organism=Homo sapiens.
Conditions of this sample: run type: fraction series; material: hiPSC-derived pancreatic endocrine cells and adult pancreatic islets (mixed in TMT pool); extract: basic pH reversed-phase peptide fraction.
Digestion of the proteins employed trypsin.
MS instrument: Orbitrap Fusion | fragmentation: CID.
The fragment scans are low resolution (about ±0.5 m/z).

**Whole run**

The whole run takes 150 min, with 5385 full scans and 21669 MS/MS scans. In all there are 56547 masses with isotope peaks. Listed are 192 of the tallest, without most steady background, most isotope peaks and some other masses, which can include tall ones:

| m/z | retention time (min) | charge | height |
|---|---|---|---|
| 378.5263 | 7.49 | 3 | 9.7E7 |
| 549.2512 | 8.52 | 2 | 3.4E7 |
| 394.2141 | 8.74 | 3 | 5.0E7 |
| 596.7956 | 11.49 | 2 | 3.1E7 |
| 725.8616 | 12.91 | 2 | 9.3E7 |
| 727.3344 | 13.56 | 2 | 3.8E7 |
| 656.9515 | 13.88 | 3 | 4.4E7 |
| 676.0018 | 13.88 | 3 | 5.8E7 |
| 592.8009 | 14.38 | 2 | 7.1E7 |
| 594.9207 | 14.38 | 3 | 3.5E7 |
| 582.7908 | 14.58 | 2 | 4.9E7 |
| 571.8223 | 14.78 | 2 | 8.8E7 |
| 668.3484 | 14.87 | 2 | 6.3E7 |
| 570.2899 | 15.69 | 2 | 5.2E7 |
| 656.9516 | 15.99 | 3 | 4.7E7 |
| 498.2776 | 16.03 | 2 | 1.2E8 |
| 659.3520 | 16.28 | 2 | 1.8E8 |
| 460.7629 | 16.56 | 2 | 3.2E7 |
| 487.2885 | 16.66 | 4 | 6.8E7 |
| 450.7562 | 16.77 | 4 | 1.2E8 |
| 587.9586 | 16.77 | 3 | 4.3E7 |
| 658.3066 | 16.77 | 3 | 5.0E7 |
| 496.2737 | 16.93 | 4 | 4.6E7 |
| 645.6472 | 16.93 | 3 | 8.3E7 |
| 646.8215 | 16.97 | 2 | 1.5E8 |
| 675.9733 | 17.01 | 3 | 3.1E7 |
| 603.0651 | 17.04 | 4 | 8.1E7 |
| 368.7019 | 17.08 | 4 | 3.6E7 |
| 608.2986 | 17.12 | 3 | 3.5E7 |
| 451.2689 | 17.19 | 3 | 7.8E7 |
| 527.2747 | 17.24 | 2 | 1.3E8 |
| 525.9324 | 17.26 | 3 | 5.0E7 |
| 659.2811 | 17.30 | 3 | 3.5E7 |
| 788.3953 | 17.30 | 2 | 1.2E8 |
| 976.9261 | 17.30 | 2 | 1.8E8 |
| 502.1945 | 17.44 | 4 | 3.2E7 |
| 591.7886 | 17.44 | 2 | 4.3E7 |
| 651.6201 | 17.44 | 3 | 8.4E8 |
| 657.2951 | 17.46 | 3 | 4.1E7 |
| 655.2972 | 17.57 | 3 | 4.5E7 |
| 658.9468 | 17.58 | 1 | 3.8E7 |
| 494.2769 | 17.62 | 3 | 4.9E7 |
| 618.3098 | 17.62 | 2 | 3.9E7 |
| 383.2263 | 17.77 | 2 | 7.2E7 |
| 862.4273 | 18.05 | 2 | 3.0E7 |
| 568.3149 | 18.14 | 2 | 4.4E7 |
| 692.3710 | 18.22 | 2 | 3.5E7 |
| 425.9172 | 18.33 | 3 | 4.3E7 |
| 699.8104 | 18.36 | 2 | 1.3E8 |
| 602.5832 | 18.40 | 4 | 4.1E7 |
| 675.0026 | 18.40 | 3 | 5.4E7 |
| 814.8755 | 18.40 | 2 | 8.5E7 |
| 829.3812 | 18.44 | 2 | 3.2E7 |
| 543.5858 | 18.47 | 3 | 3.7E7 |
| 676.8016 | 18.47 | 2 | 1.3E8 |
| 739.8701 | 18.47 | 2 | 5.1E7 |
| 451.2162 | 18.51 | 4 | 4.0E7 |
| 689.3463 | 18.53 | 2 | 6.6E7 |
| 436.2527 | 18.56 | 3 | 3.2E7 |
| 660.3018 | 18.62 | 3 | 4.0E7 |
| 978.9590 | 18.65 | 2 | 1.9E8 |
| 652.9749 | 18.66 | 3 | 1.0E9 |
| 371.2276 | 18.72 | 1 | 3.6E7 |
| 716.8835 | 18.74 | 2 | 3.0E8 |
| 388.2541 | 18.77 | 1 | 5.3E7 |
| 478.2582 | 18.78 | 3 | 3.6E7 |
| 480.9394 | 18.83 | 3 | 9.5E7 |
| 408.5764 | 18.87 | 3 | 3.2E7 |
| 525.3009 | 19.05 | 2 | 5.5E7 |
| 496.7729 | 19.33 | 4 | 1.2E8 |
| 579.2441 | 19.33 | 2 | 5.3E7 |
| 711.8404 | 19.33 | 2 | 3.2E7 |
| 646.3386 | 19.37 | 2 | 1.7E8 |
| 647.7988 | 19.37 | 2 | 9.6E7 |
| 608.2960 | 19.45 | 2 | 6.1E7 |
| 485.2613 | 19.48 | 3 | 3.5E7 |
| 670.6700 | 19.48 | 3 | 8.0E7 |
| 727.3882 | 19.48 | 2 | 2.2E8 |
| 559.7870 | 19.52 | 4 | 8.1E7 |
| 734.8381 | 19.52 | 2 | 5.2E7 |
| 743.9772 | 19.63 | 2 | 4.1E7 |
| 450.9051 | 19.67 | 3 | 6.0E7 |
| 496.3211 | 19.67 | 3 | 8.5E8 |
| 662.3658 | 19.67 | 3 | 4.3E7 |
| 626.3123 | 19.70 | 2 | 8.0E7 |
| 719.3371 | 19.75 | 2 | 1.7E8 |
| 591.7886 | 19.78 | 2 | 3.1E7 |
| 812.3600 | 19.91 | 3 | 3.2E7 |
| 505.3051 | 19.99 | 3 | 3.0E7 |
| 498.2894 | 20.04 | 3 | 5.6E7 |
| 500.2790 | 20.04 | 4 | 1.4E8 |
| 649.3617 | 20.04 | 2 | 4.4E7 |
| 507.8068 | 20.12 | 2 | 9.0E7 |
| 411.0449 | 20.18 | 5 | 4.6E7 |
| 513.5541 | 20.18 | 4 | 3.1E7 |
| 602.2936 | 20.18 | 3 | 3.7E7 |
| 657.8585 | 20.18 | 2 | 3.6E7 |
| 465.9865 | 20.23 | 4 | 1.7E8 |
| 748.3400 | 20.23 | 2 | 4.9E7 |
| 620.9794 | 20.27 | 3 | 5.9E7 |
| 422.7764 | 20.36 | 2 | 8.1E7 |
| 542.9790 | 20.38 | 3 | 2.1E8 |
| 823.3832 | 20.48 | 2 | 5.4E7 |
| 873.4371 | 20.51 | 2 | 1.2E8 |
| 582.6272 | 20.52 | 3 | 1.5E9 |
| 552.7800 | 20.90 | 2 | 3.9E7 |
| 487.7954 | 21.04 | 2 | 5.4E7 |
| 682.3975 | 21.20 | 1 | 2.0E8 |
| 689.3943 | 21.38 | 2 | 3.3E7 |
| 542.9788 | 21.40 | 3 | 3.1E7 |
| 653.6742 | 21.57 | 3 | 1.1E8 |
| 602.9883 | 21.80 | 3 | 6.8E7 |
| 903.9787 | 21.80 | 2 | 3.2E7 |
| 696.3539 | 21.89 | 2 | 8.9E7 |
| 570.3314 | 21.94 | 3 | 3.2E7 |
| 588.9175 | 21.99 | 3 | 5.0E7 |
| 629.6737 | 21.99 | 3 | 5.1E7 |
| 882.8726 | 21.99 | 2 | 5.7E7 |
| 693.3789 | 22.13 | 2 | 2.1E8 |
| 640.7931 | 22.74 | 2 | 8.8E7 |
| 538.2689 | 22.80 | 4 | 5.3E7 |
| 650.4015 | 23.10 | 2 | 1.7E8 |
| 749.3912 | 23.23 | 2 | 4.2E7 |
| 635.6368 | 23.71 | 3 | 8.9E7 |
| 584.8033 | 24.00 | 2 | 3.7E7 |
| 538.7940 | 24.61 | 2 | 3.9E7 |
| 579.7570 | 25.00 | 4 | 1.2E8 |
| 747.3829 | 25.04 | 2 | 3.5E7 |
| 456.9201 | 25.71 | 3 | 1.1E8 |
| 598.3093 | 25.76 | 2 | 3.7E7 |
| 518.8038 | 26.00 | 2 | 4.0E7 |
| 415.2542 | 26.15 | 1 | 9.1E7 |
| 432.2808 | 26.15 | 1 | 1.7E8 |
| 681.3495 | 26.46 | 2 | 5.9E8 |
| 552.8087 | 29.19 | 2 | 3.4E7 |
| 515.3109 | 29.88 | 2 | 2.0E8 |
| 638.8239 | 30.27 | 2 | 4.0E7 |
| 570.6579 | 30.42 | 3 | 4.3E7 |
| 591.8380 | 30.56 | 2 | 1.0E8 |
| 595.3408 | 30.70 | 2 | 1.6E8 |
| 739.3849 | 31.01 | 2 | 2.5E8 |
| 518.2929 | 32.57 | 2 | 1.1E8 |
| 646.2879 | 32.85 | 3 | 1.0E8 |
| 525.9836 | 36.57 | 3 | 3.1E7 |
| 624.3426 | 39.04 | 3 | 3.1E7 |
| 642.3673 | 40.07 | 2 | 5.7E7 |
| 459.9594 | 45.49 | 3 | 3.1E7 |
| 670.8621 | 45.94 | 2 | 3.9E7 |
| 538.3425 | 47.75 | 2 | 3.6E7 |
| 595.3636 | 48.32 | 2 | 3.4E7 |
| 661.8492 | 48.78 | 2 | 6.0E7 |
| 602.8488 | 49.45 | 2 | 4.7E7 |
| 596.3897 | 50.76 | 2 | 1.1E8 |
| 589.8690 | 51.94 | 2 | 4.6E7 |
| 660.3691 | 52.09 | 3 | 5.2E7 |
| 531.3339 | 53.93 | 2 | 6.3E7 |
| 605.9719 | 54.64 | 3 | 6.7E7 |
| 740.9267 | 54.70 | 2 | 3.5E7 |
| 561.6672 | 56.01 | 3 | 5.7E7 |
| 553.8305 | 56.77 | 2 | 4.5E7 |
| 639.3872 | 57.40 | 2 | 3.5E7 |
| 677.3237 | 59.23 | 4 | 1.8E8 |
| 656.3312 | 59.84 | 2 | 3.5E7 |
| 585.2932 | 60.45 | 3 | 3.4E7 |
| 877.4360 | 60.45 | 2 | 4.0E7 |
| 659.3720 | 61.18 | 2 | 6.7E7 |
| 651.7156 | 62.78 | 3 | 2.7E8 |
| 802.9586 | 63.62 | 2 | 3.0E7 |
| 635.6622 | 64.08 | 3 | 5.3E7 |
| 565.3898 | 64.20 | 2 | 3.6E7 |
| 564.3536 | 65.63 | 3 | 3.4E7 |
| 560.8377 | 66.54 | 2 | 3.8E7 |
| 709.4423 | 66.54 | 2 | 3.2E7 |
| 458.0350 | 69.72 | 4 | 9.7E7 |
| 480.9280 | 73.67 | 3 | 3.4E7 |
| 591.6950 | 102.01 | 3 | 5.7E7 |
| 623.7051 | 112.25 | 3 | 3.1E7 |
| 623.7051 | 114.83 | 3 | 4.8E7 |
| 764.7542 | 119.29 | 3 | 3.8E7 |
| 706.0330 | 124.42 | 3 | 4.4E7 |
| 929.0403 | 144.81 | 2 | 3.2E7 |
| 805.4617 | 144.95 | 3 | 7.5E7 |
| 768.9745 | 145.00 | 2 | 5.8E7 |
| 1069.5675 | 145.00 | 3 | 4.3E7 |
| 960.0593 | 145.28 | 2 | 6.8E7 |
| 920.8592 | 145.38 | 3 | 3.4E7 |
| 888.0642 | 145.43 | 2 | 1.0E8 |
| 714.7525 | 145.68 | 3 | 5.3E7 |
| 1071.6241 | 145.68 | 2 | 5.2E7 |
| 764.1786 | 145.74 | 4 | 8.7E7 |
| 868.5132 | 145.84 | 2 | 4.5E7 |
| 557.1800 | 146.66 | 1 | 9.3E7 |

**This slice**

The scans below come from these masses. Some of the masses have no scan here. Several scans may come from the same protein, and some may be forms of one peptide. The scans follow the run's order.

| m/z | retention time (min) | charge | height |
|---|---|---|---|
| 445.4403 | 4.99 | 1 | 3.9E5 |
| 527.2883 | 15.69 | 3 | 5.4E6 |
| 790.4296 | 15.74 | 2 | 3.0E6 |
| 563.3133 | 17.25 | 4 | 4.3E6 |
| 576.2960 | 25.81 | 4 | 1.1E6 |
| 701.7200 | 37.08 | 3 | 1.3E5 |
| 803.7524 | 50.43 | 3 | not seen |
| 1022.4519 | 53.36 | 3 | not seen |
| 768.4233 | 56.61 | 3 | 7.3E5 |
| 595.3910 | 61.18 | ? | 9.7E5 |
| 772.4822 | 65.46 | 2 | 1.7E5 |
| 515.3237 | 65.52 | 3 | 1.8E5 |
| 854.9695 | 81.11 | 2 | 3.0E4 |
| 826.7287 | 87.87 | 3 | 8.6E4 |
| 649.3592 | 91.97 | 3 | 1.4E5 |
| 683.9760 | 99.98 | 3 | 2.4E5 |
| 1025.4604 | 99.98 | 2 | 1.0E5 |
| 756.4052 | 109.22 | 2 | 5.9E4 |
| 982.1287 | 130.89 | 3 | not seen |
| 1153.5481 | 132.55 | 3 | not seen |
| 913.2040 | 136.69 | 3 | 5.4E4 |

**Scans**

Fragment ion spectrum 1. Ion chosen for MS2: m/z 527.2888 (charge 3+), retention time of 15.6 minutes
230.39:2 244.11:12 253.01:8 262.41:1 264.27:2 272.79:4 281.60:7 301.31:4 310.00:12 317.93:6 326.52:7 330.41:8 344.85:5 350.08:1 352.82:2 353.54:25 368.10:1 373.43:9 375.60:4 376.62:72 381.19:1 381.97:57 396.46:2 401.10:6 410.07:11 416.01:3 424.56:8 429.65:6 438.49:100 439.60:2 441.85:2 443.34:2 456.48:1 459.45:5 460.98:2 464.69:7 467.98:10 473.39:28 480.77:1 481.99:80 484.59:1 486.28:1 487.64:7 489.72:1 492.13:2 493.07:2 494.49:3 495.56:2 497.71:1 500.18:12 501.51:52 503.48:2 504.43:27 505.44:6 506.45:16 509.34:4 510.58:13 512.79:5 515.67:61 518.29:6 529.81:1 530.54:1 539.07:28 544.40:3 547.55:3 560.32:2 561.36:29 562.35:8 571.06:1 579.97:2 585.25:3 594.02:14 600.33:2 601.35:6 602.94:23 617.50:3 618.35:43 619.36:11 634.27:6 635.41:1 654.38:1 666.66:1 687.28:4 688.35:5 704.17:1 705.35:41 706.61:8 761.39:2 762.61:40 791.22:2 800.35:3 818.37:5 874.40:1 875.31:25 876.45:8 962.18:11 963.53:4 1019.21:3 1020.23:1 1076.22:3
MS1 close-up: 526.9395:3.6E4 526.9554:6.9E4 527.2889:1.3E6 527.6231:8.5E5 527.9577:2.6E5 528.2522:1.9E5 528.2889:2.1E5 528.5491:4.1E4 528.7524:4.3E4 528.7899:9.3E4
ID: (tmt)-EM(ox)QQLSGGQK(tmt)
ID confidence: very high, 99%
Peak assignments: 376.62: y1+ +K(tmt), 504.43: y2+ +Q, 561.36: y3+ +G, 618.35: y4+ +G, 310.00: y4++, 705.35: y5+ +S, 353.54: y5++, 818.37: y6+ +L, 410.07: y6++, 506.45: b2+ +(tmt)-EM(ox), 634.27: b3+ +Q, 762.61: b4+ +Q, 381.97: b4++, 875.31: b5+ +L, 438.49: b5++, 481.99: b6++ +S, 510.58: b7++ +G, 539.07: b8++ +G, 601.35: y4-NH3+, 501.51: b7-H2O++, 594.02: b9-H2O++, 505.44: y2+ isotope, 562.35: y3+ isotope, 619.36: y4+ isotope, 635.41: b3+ isotope, 876.45: b5+ isotope

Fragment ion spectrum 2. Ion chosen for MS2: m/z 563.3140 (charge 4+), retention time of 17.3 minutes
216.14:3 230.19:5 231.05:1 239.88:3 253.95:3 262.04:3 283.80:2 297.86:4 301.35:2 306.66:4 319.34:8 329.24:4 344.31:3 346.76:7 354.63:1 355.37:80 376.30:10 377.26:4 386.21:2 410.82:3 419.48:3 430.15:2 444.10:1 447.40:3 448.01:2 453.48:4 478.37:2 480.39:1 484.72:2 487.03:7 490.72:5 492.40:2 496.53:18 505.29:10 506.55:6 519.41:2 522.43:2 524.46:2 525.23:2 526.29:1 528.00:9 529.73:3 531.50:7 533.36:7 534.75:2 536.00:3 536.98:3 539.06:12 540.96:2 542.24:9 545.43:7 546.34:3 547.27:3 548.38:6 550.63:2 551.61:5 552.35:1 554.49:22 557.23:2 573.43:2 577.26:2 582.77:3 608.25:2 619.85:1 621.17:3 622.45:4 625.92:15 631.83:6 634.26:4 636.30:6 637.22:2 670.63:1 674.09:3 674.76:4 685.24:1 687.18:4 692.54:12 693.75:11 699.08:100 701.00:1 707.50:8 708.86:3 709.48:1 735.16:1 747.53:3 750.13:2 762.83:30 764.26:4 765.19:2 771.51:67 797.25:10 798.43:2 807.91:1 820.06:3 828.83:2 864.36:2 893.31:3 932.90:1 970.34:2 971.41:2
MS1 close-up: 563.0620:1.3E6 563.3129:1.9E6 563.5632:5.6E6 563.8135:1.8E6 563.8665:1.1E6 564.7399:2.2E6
ID: (tmt)-RHADQYK(tmt)EQMEK(tmt)
ID confidence: very high, 99%
Peak assignments: 376.30: y1+ +K(tmt), 505.29: y2+ +E, 636.30: y3+ +M, 764.26: y4+ +Q, 893.31: y5+ +E, 707.50: y7++ +YK(tmt), 771.51: y8++ +Q, 386.21: b1+ +(tmt)-R, 355.37: b4++ +HAD, 496.53: b8+++, 539.06: b9+++ +Q, 692.54: b4-NH3+, 625.92: y6++ or b11+++, 637.22: y3+ isotope, 765.19: y4+ isotope

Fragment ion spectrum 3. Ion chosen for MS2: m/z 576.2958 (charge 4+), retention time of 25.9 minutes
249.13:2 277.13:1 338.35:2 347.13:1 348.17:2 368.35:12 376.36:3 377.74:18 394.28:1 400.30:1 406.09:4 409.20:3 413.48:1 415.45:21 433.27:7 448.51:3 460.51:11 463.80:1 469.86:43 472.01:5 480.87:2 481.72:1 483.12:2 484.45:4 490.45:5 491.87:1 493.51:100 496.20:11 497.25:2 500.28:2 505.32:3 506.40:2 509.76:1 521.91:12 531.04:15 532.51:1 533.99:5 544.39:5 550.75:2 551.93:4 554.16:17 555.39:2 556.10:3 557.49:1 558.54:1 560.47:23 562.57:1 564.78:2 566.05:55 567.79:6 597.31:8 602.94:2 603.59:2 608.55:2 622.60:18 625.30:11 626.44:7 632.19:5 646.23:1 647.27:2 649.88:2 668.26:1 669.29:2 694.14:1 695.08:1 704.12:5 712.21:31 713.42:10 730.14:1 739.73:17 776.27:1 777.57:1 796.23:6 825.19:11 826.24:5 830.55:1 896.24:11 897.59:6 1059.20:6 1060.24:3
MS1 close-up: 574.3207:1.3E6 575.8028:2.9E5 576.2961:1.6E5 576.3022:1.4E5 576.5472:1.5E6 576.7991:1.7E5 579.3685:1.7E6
ID: (tmt)-RHEM(ox)PPHIYAISESAYR
ID confidence: very high, 99%
Peak assignments: 409.20: y3+ +AYR, 496.20: y4+ +S, 625.30: y5+ +E, 712.21: y6+ +S, 825.19: y7+ +I, 1059.20: y9+ +YA, 566.05: b7++, 622.60: b8++ +I, 415.45: b8+++, 739.73: b10++ +YA, 493.51: b10+++, 531.04: b11+++ +I, 505.32: b2-H2O+, 469.86: y12+++ or b9+++, 896.24: y8+ or b5+, 826.24: y7+ isotope, 1060.24: y9+ isotope

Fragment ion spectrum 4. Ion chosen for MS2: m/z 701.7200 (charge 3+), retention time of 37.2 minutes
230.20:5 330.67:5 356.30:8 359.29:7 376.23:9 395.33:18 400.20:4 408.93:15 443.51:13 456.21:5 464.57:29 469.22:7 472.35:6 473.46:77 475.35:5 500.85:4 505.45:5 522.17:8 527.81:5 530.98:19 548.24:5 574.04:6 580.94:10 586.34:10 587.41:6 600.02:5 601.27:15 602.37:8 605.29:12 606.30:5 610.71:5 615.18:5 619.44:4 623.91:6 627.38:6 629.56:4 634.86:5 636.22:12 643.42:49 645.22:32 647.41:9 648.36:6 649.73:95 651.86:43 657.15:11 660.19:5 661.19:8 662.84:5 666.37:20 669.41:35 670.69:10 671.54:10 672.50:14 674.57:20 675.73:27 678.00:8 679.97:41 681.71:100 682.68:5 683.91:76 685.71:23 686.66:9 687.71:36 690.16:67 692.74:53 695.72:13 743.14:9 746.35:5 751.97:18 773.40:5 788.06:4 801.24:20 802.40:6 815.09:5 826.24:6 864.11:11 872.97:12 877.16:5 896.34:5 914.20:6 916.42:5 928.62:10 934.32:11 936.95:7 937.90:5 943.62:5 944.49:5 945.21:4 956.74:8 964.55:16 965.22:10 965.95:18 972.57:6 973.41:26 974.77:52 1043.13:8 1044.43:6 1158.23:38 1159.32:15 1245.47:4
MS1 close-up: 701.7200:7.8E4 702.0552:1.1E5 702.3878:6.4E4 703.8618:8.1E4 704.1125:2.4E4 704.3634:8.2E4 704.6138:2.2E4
ID: (tmt)-ELEAELEDERK(tmt)QR
ID confidence: very high, 99%
Peak assignments: 408.93: y4++, 473.46: y5++ +E, 530.98: y6++ +D, 651.86: y8++ +LE, 751.97: y10++ +AE, 872.97: y12++ +LE, 359.29: b1+ +(tmt)-E, 472.35: b2+ +L, 601.27: b3+ +E, 672.50: b4+ +A, 801.24: b5+ +E, 965.22: b12++, 928.62: y5-NH3+, 586.34: y7-H2O++, 743.14: y10-H2O++, 864.11: y12-H2O++, 695.72: precursor-H2O+++, 602.37: b3+ isotope, 802.40: b5+ isotope

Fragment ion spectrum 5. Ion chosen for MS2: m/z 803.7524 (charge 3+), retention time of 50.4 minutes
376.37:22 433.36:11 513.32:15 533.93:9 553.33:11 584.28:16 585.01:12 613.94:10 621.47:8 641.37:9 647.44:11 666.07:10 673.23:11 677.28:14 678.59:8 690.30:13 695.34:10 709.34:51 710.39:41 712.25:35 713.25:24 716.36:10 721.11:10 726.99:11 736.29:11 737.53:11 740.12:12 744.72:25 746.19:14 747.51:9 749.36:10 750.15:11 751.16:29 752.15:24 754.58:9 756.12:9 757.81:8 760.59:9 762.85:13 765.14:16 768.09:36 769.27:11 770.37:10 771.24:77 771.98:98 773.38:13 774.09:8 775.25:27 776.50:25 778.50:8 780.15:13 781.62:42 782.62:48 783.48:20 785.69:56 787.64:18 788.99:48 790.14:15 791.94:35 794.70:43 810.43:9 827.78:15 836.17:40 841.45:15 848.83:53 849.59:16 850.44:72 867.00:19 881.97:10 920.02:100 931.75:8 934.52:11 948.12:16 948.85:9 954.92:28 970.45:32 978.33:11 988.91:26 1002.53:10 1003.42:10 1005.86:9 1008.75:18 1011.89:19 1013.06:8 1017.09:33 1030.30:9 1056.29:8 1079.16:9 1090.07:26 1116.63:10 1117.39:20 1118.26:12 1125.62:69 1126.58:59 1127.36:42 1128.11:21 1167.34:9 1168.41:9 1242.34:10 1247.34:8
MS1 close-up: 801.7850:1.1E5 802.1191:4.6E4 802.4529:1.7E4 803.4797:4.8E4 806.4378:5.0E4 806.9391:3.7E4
ID: (tmt)-RGQTC(cam)VVHYTGMLEDGK(tmt)
ID confidence: very high, 99%
Peak assignments: 376.37: y1+ +K(tmt), 433.36: y2+ +G, 677.28: y4+ +ED, 978.33: y7+ +GML, 690.30: y10++ +HYT, 740.12: y11++ +V, 920.02: y14++ +TC(cam)V, 584.28: b8++, 666.07: b9++ +Y, 716.36: b10++ +T, 810.43: b12++ +GM, 867.00: b13++ +L, 931.75: b14++ +E, 621.47: b14+++, 988.91: b15++ +D, 678.59: b16+++ +G, 553.33: b3-H2O+

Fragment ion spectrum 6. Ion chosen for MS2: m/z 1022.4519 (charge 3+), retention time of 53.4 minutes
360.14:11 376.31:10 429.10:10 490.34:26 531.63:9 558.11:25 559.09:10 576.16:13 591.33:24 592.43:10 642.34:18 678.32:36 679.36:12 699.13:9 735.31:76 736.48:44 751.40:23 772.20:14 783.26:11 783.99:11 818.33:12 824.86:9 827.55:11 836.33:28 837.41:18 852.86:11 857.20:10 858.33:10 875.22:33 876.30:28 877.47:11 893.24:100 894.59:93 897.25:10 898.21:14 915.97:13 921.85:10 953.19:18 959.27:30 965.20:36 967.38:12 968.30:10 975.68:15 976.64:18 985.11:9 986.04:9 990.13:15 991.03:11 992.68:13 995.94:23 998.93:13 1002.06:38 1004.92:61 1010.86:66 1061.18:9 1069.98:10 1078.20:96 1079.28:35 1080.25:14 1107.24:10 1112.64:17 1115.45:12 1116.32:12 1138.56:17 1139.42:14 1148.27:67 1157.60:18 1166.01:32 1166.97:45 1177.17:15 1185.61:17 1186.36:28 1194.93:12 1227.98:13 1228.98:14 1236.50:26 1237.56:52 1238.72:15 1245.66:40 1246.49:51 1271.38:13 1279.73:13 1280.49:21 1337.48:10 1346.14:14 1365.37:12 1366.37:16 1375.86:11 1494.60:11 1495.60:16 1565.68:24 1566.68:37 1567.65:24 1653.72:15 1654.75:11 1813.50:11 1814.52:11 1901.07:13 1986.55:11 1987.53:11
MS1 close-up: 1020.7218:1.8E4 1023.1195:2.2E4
ID: (ac)-MEGSEPVAAHQGEEASC(cam)SSWGTGSTNK(tmt)
ID confidence: very high, 99%
Peak assignments: 376.31: y1+ +K(tmt), 490.34: y2+ +N, 591.33: y3+ +T, 678.32: y4+ +S, 735.31: y5+ +G, 836.33: y6+ +T, 893.24: y7+ +G, 1245.66: y22++, 921.85: y25+++ +GSE, 360.14: b3+ +(ac)-MEG, 576.16: b5+ +SE, 772.20: b7+ +PV, 1365.37: b13+, 1494.60: b14+ +E, 1565.68: b15+ +A, 783.26: b15++, 1986.55: b19+, 1115.45: b21++ +WG, 1166.01: b22++ +T, 1194.93: b23++ +G, 429.10: b4-H2O+, 558.11: b5-H2O+, 1185.61: b23-H2O++, 1228.98: b24-H2O++, 1236.50: b12+ or y10-NH3+, 559.09: b5-H2O+ isotope, 592.43: y3+ isotope, 679.36: y4+ isotope, 736.48: y5+ isotope, 837.41: y6+ isotope, 1987.53: b19+ isotope

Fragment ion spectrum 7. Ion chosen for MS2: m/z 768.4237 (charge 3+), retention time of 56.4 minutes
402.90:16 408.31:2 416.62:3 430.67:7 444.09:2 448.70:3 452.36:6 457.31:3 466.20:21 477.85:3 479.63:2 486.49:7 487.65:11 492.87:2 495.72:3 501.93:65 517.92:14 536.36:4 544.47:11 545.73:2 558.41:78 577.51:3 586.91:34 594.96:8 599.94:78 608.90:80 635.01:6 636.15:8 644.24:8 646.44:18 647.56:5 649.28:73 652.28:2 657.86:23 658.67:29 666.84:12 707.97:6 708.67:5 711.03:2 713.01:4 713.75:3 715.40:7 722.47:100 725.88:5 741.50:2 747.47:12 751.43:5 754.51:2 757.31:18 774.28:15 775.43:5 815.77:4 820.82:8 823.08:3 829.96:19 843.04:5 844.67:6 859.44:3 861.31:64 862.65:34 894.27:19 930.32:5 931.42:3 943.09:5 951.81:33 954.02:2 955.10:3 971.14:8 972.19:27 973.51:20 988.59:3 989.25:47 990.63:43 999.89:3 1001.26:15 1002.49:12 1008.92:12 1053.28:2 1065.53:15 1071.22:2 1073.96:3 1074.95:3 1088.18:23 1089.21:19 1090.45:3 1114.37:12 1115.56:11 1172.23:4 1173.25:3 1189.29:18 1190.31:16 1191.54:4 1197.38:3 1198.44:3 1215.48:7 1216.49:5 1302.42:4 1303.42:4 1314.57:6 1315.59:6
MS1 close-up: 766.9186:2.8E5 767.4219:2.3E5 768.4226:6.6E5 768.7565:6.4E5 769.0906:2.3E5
ID: (tmt)-RTLTGTAALTVQSQEDNLR
ID confidence: very high, 99%
Peak assignments: 774.28: y6+, 861.31: y7+ +S, 989.25: y8+ +Q, 1088.18: y9+ +V, 544.47: y9++, 1189.29: y10+ +T, 1302.42: y11+ +L, 859.44: b6+, 930.32: b7+ +A, 1001.26: b8+ +A, 1114.37: b9+ +L, 1215.48: b10+ +T, 1314.57: b11+ +V, 657.86: b11++, 829.96: b14++ +QSQ, 894.27: b15++ +E, 951.81: b16++ +D, 1008.92: b17++ +N, 1065.53: b18++ +L, 972.19: y8-NH3+, 775.43: y6+ isotope, 931.42: b7+ isotope, 1089.21: y9+ isotope, 1190.31: y10+ isotope, 1216.49: b10+ isotope, 1303.42: y11+ isotope

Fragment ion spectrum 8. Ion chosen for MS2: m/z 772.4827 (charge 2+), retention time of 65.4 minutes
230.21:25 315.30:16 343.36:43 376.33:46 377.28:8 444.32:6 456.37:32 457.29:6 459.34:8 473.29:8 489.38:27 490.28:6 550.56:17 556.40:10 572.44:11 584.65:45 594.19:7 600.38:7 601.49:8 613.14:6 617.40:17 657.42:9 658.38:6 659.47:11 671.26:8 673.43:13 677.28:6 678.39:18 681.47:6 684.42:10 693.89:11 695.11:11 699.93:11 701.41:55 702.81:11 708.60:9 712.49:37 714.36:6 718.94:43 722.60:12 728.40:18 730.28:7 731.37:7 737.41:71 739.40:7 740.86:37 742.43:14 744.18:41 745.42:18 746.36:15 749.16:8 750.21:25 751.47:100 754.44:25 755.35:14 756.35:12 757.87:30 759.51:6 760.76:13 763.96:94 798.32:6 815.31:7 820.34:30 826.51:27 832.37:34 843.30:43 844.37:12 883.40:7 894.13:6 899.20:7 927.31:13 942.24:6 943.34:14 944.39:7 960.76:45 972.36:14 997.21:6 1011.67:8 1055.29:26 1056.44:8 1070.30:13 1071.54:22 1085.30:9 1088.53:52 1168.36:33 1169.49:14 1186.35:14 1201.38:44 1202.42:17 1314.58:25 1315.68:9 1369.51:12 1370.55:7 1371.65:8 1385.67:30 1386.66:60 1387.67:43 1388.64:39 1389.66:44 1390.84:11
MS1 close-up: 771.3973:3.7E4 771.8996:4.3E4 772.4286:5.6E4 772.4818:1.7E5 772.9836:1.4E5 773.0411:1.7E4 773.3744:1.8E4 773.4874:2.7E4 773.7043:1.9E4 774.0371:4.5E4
ID: (tmt)-LLQQNTQLK(tmt)
ID confidence: very high, 99%
Peak assignments: 376.33: y1+ +K(tmt), 489.38: y2+ +L, 617.40: y3+ +Q, 832.37: y5+ +NT, 960.76: y6+ +Q, 1088.53: y7+ +Q, 601.49: y8++ +L, 343.36: b1+ +(tmt)-L, 456.37: b2+ +L, 584.65: b3+ +Q, 712.49: b4+ +Q, 826.51: b5+ +N, 600.38: y3-NH3+, 1071.54: y7-NH3+, 315.30: a1+, 556.40: a3+, 377.28: y1+ isotope, 457.29: b2+ isotope, 490.28: y2+ isotope

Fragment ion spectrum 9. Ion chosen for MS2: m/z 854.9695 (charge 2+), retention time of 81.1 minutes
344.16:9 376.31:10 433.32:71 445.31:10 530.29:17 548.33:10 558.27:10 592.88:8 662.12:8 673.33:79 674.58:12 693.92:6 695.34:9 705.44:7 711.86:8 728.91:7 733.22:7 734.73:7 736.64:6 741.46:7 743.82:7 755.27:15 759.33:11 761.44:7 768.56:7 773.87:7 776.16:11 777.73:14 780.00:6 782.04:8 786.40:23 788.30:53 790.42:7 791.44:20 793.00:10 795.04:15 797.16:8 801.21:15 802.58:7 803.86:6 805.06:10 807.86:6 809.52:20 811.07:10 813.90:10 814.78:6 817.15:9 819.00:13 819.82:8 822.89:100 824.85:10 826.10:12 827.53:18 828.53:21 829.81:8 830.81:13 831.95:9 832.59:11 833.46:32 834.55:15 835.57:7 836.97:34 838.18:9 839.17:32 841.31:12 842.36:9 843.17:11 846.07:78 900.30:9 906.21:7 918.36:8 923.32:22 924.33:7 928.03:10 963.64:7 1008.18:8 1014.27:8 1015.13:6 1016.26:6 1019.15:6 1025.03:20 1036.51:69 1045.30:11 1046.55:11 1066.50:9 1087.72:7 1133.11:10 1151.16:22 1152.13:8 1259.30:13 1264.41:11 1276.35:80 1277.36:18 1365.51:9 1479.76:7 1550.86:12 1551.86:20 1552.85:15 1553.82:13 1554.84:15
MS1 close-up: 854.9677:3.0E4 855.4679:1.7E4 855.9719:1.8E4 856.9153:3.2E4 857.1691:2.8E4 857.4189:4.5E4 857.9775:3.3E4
ID: (tmt)-NTIDINNFDGK(tmt)
ID confidence: very high, 99%
Peak assignments: 376.31: y1+ +K(tmt), 433.32: y2+ +G, 548.33: y3+ +D, 695.34: y4+ +F, 809.52: y5+ +N, 923.32: y6+ +N, 1036.51: y7+ +I, 1365.51: y10+ +TID, 344.16: b1+ +(tmt)-N, 445.31: b2+ +T, 558.27: b3+ +I, 673.33: b4+ +D, 786.40: b5+ +I, 900.30: b6+ +N, 1276.35: b9+ +NFD, 768.56: b5-H2O+, 530.29: a3+ or y3-H2O+, 846.07: precursor-H2O++, 924.33: y6+ isotope, 1277.36: b9+ isotope

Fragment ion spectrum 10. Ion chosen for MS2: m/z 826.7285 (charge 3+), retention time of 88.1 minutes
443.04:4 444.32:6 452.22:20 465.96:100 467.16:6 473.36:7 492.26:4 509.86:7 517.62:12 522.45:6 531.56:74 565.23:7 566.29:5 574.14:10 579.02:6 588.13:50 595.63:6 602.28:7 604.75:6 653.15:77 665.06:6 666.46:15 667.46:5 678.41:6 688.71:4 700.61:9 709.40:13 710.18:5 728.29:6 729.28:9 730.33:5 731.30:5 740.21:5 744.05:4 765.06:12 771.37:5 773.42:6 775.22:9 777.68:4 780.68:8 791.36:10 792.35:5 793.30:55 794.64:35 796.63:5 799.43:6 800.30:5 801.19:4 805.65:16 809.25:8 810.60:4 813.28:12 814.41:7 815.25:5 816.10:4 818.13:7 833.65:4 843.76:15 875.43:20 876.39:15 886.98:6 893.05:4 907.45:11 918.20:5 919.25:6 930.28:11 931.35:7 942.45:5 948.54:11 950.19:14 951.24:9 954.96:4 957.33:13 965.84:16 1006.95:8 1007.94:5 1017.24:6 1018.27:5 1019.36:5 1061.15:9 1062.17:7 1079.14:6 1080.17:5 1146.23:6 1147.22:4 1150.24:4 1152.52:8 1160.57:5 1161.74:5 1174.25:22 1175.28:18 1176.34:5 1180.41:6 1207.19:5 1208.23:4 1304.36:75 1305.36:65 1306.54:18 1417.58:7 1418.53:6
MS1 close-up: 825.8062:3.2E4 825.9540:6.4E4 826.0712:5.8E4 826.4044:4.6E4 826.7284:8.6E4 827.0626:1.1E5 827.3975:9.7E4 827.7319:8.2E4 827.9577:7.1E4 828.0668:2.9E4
ID: (tmt)-TSPYDHMLPGAEHFAEYAGR
ID confidence: very high, 99%
Peak assignments: 465.96: y4+, 813.28: y7+ +FAE, 950.19: y8+ +H, 1150.24: y10+ +AE, 1304.36: y12+ +PG, 653.15: y12++, 1417.58: y13+ +L, 709.40: y13++, 843.76: y15++ +HM, 793.30: b5+, 930.28: b6+ +H, 1061.15: b7+ +M, 531.56: b7++, 1174.25: b8+ +L, 588.13: b8++, 1006.95: b16++, 1152.52: b19++ +YAG, 765.06: b12++ or a5+, 775.22: b5-H2O+ or y14++, 467.16: y4+ isotope, 814.41: y7+ isotope, 931.35: b6+ isotope, 951.24: y8+ isotope, 1062.17: b7+ isotope, 1175.28: b8+ isotope, 1305.36: y12+ isotope, 1418.53: y13+ isotope

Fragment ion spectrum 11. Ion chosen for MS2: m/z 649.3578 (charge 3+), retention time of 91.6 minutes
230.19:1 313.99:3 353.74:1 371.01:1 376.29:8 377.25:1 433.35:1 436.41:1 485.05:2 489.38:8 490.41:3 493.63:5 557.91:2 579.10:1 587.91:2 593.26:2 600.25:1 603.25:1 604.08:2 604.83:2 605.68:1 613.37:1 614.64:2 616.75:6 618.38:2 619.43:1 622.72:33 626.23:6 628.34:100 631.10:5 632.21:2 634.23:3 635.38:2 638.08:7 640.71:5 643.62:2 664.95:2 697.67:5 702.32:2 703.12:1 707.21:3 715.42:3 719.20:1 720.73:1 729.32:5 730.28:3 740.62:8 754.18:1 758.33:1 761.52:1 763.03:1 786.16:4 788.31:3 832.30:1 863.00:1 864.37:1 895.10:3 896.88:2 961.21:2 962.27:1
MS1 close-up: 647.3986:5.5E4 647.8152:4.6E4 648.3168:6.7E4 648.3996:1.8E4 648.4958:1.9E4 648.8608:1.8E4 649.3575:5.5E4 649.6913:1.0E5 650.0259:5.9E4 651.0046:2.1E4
ID: (tmt)-LQM(ox)TIENMNHLK(tmt)
ID confidence: very high, 99%
Peak assignments: 376.29: y1+ +K(tmt), 489.38: y2+ +L, 626.23: y3+ +H, 740.62: y4+ +N, 493.63: y6++ +NM, 614.64: y8++ +IE, 604.08: b8++, 786.16: b11++ +NHL, 377.25: y1+ isotope, 490.41: y2+ isotope

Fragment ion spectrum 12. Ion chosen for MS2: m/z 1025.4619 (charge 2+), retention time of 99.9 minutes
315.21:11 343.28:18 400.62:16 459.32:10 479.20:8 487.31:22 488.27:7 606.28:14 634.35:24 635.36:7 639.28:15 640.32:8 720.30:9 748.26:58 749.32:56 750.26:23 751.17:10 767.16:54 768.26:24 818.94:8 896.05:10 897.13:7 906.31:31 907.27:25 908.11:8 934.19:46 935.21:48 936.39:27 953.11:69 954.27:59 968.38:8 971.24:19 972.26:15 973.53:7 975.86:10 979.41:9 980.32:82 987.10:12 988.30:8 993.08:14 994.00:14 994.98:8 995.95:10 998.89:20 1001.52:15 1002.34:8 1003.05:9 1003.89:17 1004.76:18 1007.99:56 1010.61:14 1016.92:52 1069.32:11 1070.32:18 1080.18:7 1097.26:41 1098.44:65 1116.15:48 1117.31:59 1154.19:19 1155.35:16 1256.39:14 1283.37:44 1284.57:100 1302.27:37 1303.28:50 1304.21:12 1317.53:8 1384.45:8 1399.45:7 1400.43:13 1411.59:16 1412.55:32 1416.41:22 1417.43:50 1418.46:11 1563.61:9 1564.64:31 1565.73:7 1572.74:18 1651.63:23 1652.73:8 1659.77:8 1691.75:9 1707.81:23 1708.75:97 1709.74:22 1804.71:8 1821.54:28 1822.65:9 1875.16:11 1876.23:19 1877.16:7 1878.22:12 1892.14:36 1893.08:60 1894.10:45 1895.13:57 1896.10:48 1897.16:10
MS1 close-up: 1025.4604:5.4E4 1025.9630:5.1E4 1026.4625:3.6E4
ID: (tmt)-LGSFNWYGEQC(cam)SC(cam)GR
ID confidence: very high, 99%
Peak assignments: 479.20: y4+, 767.16: y6+ +QC(cam), 896.05: y7+ +E, 953.11: y8+ +G, 1116.15: y9+ +Y, 1302.27: y10+ +W, 1416.41: y11+ +N, 1563.61: y12+ +F, 343.28: b1+ +(tmt)-L, 487.31: b3+ +GS, 634.35: b4+ +F, 748.26: b5+ +N, 934.19: b6+ +W, 1097.26: b7+ +Y, 1154.19: b8+ +G, 1283.37: b9+ +E, 1411.59: b10+ +Q, 1399.45: y11-NH3+, 1080.18: b7-NH3+, 315.21: a1+, 606.28: a4+, 720.30: a5+, 906.31: a6+, 1069.32: a7+, 488.27: b3+ isotope, 635.36: b4+ isotope, 768.26: y6+ isotope, 897.13: y7+ isotope, 1155.35: b8+ isotope

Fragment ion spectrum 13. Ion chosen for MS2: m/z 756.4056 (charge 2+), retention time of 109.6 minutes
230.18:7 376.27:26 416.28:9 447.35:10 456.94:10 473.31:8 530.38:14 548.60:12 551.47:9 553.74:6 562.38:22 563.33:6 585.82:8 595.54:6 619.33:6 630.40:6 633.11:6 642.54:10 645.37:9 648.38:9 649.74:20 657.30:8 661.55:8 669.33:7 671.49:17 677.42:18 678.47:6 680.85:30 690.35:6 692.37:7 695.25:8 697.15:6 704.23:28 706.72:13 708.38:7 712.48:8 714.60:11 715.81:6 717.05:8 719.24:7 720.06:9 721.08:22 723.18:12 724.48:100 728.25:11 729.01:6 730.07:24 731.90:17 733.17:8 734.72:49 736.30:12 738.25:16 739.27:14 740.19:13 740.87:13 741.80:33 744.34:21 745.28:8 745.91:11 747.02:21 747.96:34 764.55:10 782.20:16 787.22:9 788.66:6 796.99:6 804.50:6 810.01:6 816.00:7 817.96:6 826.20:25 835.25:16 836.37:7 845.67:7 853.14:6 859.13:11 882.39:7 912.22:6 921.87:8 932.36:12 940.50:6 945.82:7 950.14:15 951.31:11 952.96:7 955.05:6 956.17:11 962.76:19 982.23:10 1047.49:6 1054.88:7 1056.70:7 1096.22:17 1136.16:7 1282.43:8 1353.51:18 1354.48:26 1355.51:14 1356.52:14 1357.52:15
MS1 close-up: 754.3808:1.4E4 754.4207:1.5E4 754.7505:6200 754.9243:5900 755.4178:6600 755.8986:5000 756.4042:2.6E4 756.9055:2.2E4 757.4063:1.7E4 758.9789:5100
ID: (tmt)-GENFSWWK(tmt)
ID confidence: very high, 99%
Peak assignments: 376.27: y1+ +K(tmt), 562.38: y2+ +W, 835.25: y4+ +SW, 982.23: y5+ +F, 548.60: y6++ +N, 416.28: b2+ +(tmt)-GE, 530.38: b3+ +N, 677.42: b4+ +F, 932.36: b6-H2O+, 563.33: y2+ isotope, 678.47: b4+ isotope, 836.37: y4+ isotope

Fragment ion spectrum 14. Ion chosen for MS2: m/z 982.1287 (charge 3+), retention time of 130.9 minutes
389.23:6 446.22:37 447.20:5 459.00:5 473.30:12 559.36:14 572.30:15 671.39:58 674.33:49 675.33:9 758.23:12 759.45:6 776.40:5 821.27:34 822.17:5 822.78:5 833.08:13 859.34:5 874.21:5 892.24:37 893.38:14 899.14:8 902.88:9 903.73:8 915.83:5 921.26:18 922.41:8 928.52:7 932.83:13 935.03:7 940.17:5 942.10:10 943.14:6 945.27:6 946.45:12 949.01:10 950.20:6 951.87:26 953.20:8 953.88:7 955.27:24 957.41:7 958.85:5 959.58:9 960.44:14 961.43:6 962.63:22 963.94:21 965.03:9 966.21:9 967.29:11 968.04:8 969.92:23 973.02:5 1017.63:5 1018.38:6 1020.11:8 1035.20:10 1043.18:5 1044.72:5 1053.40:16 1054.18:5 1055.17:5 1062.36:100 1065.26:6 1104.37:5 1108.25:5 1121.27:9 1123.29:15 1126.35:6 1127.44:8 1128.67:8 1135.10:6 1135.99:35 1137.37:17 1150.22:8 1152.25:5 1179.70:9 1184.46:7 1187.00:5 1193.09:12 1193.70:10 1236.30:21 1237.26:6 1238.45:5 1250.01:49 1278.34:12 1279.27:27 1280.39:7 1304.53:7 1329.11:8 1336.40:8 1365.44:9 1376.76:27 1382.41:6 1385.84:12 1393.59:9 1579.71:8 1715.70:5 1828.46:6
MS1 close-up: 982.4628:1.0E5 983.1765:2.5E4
ID: (tmt)-DNIVSYNDEGGGEEDTQAFDIGTLR
ID confidence: very high, 99%
Peak assignments: 389.23: y3+ +TLR, 446.22: y4+ +G, 559.36: y5+ +I, 674.33: y6+ +D, 821.27: y7+ +F, 892.24: y8+ +A, 1121.27: y10+ +TQ, 1236.30: y11+ +D, 1365.44: y12+ +E, 776.40: y14++ +GE, 833.08: y16++ +GG, 955.27: y18++ +DE, 1137.37: y21++ +SYN, 1187.00: y22++ +V, 459.00: b2+ +(tmt)-DN, 572.30: b3+ +I, 671.39: b4+ +V, 758.23: b5+ +S, 921.26: b6+ +Y, 1336.40: b10+, 1393.59: b11+ +G, 1579.71: b13+ +GE, 962.63: b16++ +EDT, 1062.36: b18++ +QA, 1135.99: b19++ +F, 1193.70: b20++ +D, 1250.01: b21++ +I, 1278.34: b22++ +G, 1329.11: b23++ +T, 1385.84: b24++ +L, 1104.37: y10-NH3+, 946.45: y18-H2O++, 953.88: b16-H2O++, 1053.40: b18-H2O++, 1184.46: b20-H2O++, 1376.76: b24-H2O++, 447.20: y4+ isotope, 675.33: y6+ isotope, 822.17: y7+ isotope, 893.38: y8+ isotope, 922.41: b6+ isotope, 1237.26: y11+ isotope

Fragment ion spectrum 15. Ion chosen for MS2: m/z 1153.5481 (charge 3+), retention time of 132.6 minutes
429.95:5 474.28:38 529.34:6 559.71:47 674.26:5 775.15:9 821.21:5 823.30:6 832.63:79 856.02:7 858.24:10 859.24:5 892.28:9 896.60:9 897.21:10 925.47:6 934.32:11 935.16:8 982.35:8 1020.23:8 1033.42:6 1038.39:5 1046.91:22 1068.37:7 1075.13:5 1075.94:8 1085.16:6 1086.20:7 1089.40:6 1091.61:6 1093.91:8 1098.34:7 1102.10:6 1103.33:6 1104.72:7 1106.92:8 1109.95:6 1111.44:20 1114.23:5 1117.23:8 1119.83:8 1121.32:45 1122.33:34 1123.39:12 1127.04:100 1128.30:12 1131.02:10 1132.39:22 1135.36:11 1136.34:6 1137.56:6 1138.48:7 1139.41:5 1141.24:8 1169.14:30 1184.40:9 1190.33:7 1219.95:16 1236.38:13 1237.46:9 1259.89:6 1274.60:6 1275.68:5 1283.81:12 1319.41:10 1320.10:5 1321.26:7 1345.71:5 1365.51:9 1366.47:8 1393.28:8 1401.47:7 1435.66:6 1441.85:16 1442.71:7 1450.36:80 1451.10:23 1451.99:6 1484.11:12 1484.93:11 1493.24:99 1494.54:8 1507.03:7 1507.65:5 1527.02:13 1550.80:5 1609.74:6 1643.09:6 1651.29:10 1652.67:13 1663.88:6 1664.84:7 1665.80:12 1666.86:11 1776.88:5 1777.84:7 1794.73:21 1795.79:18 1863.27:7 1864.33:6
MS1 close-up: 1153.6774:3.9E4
ID: (tmt)-EDIRDNIVSYNDEGGGEEDTQAFDIGTLR selected as M+1
ID confidence: very high, 99%
Peak assignments: 674.26: y6+, 892.28: y8+ +AF, 1121.32: y10+ +TQ, 1236.38: y11+ +D, 1365.51: y12+ +E, 1665.80: y16+, 1794.73: y17+ +E, 1093.91: y20++ +YND, 474.28: b2+ +(tmt)-ED, 858.24: b5+ +IRD, 1184.40: b8+ +NIV, 775.15: b11++ +SYN, 1663.88: b12+ +D, 832.63: b12++, 897.21: b13++ +E, 925.47: b14++ +G, 982.35: b16++ +GG, 1046.91: b17++ +E, 1111.44: b18++ +E, 1169.14: b19++ +D, 1219.95: b20++ +T, 1283.81: b21++ +Q, 1319.41: b22++ +A, 1450.36: b24++ +FD, 859.24: b5+ isotope, 1122.33: y10+ isotope, 1237.46: y11+ isotope, 1366.47: y12+ isotope, 1664.84: b12+ isotope, 1666.86: y16+ isotope, 1795.79: y17+ isotope

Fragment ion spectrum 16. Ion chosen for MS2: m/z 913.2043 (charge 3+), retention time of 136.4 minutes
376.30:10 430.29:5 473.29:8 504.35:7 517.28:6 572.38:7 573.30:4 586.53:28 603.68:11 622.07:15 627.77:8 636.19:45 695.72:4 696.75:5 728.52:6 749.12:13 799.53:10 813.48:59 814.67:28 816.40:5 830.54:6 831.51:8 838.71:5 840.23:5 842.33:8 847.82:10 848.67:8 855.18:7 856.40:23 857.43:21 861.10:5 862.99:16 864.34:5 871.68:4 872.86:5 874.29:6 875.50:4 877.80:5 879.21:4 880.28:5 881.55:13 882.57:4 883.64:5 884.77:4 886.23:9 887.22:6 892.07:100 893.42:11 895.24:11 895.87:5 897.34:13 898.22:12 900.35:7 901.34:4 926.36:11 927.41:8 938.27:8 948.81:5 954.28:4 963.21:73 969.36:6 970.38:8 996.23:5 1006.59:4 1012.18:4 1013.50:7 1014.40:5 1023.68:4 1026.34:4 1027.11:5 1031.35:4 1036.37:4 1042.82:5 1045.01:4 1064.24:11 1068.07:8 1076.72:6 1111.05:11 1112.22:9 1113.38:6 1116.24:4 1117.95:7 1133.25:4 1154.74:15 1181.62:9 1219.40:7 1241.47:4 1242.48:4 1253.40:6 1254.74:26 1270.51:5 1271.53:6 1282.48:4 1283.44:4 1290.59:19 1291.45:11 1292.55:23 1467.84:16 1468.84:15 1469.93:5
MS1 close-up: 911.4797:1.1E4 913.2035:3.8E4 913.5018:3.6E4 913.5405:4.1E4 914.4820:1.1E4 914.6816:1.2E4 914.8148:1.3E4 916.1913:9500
ID: (tmt)-AESPAEK(tmt)VPEESVLPLVQK(tmt)
ID confidence: very high, 99%
Peak assignments: 376.30: y1+ +K(tmt), 504.35: y2+ +Q, 813.48: y5+ +PLV, 926.36: y6+ +L, 1467.84: y11+, 1027.11: y14++ +EK(tmt)V, 1111.05: y16++ +PA, 1154.74: y17++ +S, 1219.40: y18++ +E, 430.29: b2+ +(tmt)-AE, 517.28: b3+ +S, 586.53: b7++, 636.19: b8++ +V, 749.12: b10++ +PE, 963.21: b14++, 1068.07: b16++ +PL, 1181.62: b18++ +VQ, 814.67: y5+ isotope, 927.41: y6+ isotope, 1468.84: y11+ isotope

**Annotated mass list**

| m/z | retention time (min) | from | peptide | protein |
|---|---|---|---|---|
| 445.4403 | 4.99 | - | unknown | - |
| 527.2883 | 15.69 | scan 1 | (tmt)-EM(ox)QQLSGGQK(tmt) | SMC3 |
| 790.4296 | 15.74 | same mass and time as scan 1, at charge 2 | (tmt)-EM(ox)QQLSGGQK(tmt) | SMC3 |
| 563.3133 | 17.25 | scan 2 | (tmt)-RHADQYK(tmt)EQMEK(tmt) | MYH10 |
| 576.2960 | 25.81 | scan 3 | (tmt)-RHEM(ox)PPHIYAISESAYR | MYH10 |
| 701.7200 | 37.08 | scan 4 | (tmt)-ELEAELEDERK(tmt)QR | MYH10 |
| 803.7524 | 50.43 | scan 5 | (tmt)-RGQTC(cam)VVHYTGMLEDGK(tmt) | FKBP1A |
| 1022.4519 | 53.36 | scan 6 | (ac)-MEGSEPVAAHQGEEASC(cam)SSWGTGSTNK(tmt) | UBA6 |
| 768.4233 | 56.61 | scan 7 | (tmt)-RTLTGTAALTVQSQEDNLR | LTA4H |
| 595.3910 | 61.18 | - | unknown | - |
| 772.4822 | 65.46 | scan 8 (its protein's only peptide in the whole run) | (tmt)-LLQQNTQLK(tmt) | TFAP4 (rests on one peptide) |
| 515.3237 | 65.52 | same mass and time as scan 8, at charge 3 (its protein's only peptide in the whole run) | (tmt)-LLQQNTQLK(tmt) | TFAP4 (rests on one peptide) |
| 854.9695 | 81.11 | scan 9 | (tmt)-NTIDINNFDGK(tmt) | BTAF1 |
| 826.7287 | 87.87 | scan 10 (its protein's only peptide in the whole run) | (tmt)-TSPYDHMLPGAEHFAEYAGR | MPST (rests on one peptide) |
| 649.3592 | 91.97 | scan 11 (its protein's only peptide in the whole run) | (tmt)-LQM(ox)TIENMNHLK(tmt) | MCMBP (rests on one peptide) |
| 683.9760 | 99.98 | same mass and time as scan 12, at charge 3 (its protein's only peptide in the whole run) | (tmt)-LGSFNWYGEQC(cam)SC(cam)GR | DUSP12 (rests on one peptide) |
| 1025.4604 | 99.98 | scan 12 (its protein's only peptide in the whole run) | (tmt)-LGSFNWYGEQC(cam)SC(cam)GR | DUSP12 (rests on one peptide) |
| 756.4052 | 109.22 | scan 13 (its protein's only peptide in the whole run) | (tmt)-GENFSWWK(tmt) | NUDT18 (rests on one peptide) |
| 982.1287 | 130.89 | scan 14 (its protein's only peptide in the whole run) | (tmt)-DNIVSYNDEGGGEEDTQAFDIGTLR | CDH10 (or a close relative) (rests on one peptide) |
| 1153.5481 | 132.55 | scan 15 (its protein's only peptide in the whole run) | (tmt)-EDIRDNIVSYNDEGGGEEDTQAFDIGTLR selected as M+1 | CDH10 (or a close relative) (rests on one peptide) |
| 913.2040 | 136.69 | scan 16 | (tmt)-AESPAEK(tmt)VPEESVLPLVQK(tmt) | ACIN1 |

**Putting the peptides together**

- Scans 2, 3 and 4: 3 peptides of Myosin-10 (MYH10, P35580). These scans cover residues 147-163, 1600-1612 and 1863-1874 of its 1976 residues.
- Scans 14 and 15: 2 peptides of Cadherin-10 (CDH10, Q9Y6N8). These scans cover residues 648-676 of its 788 residues. Each could also come from a close relative.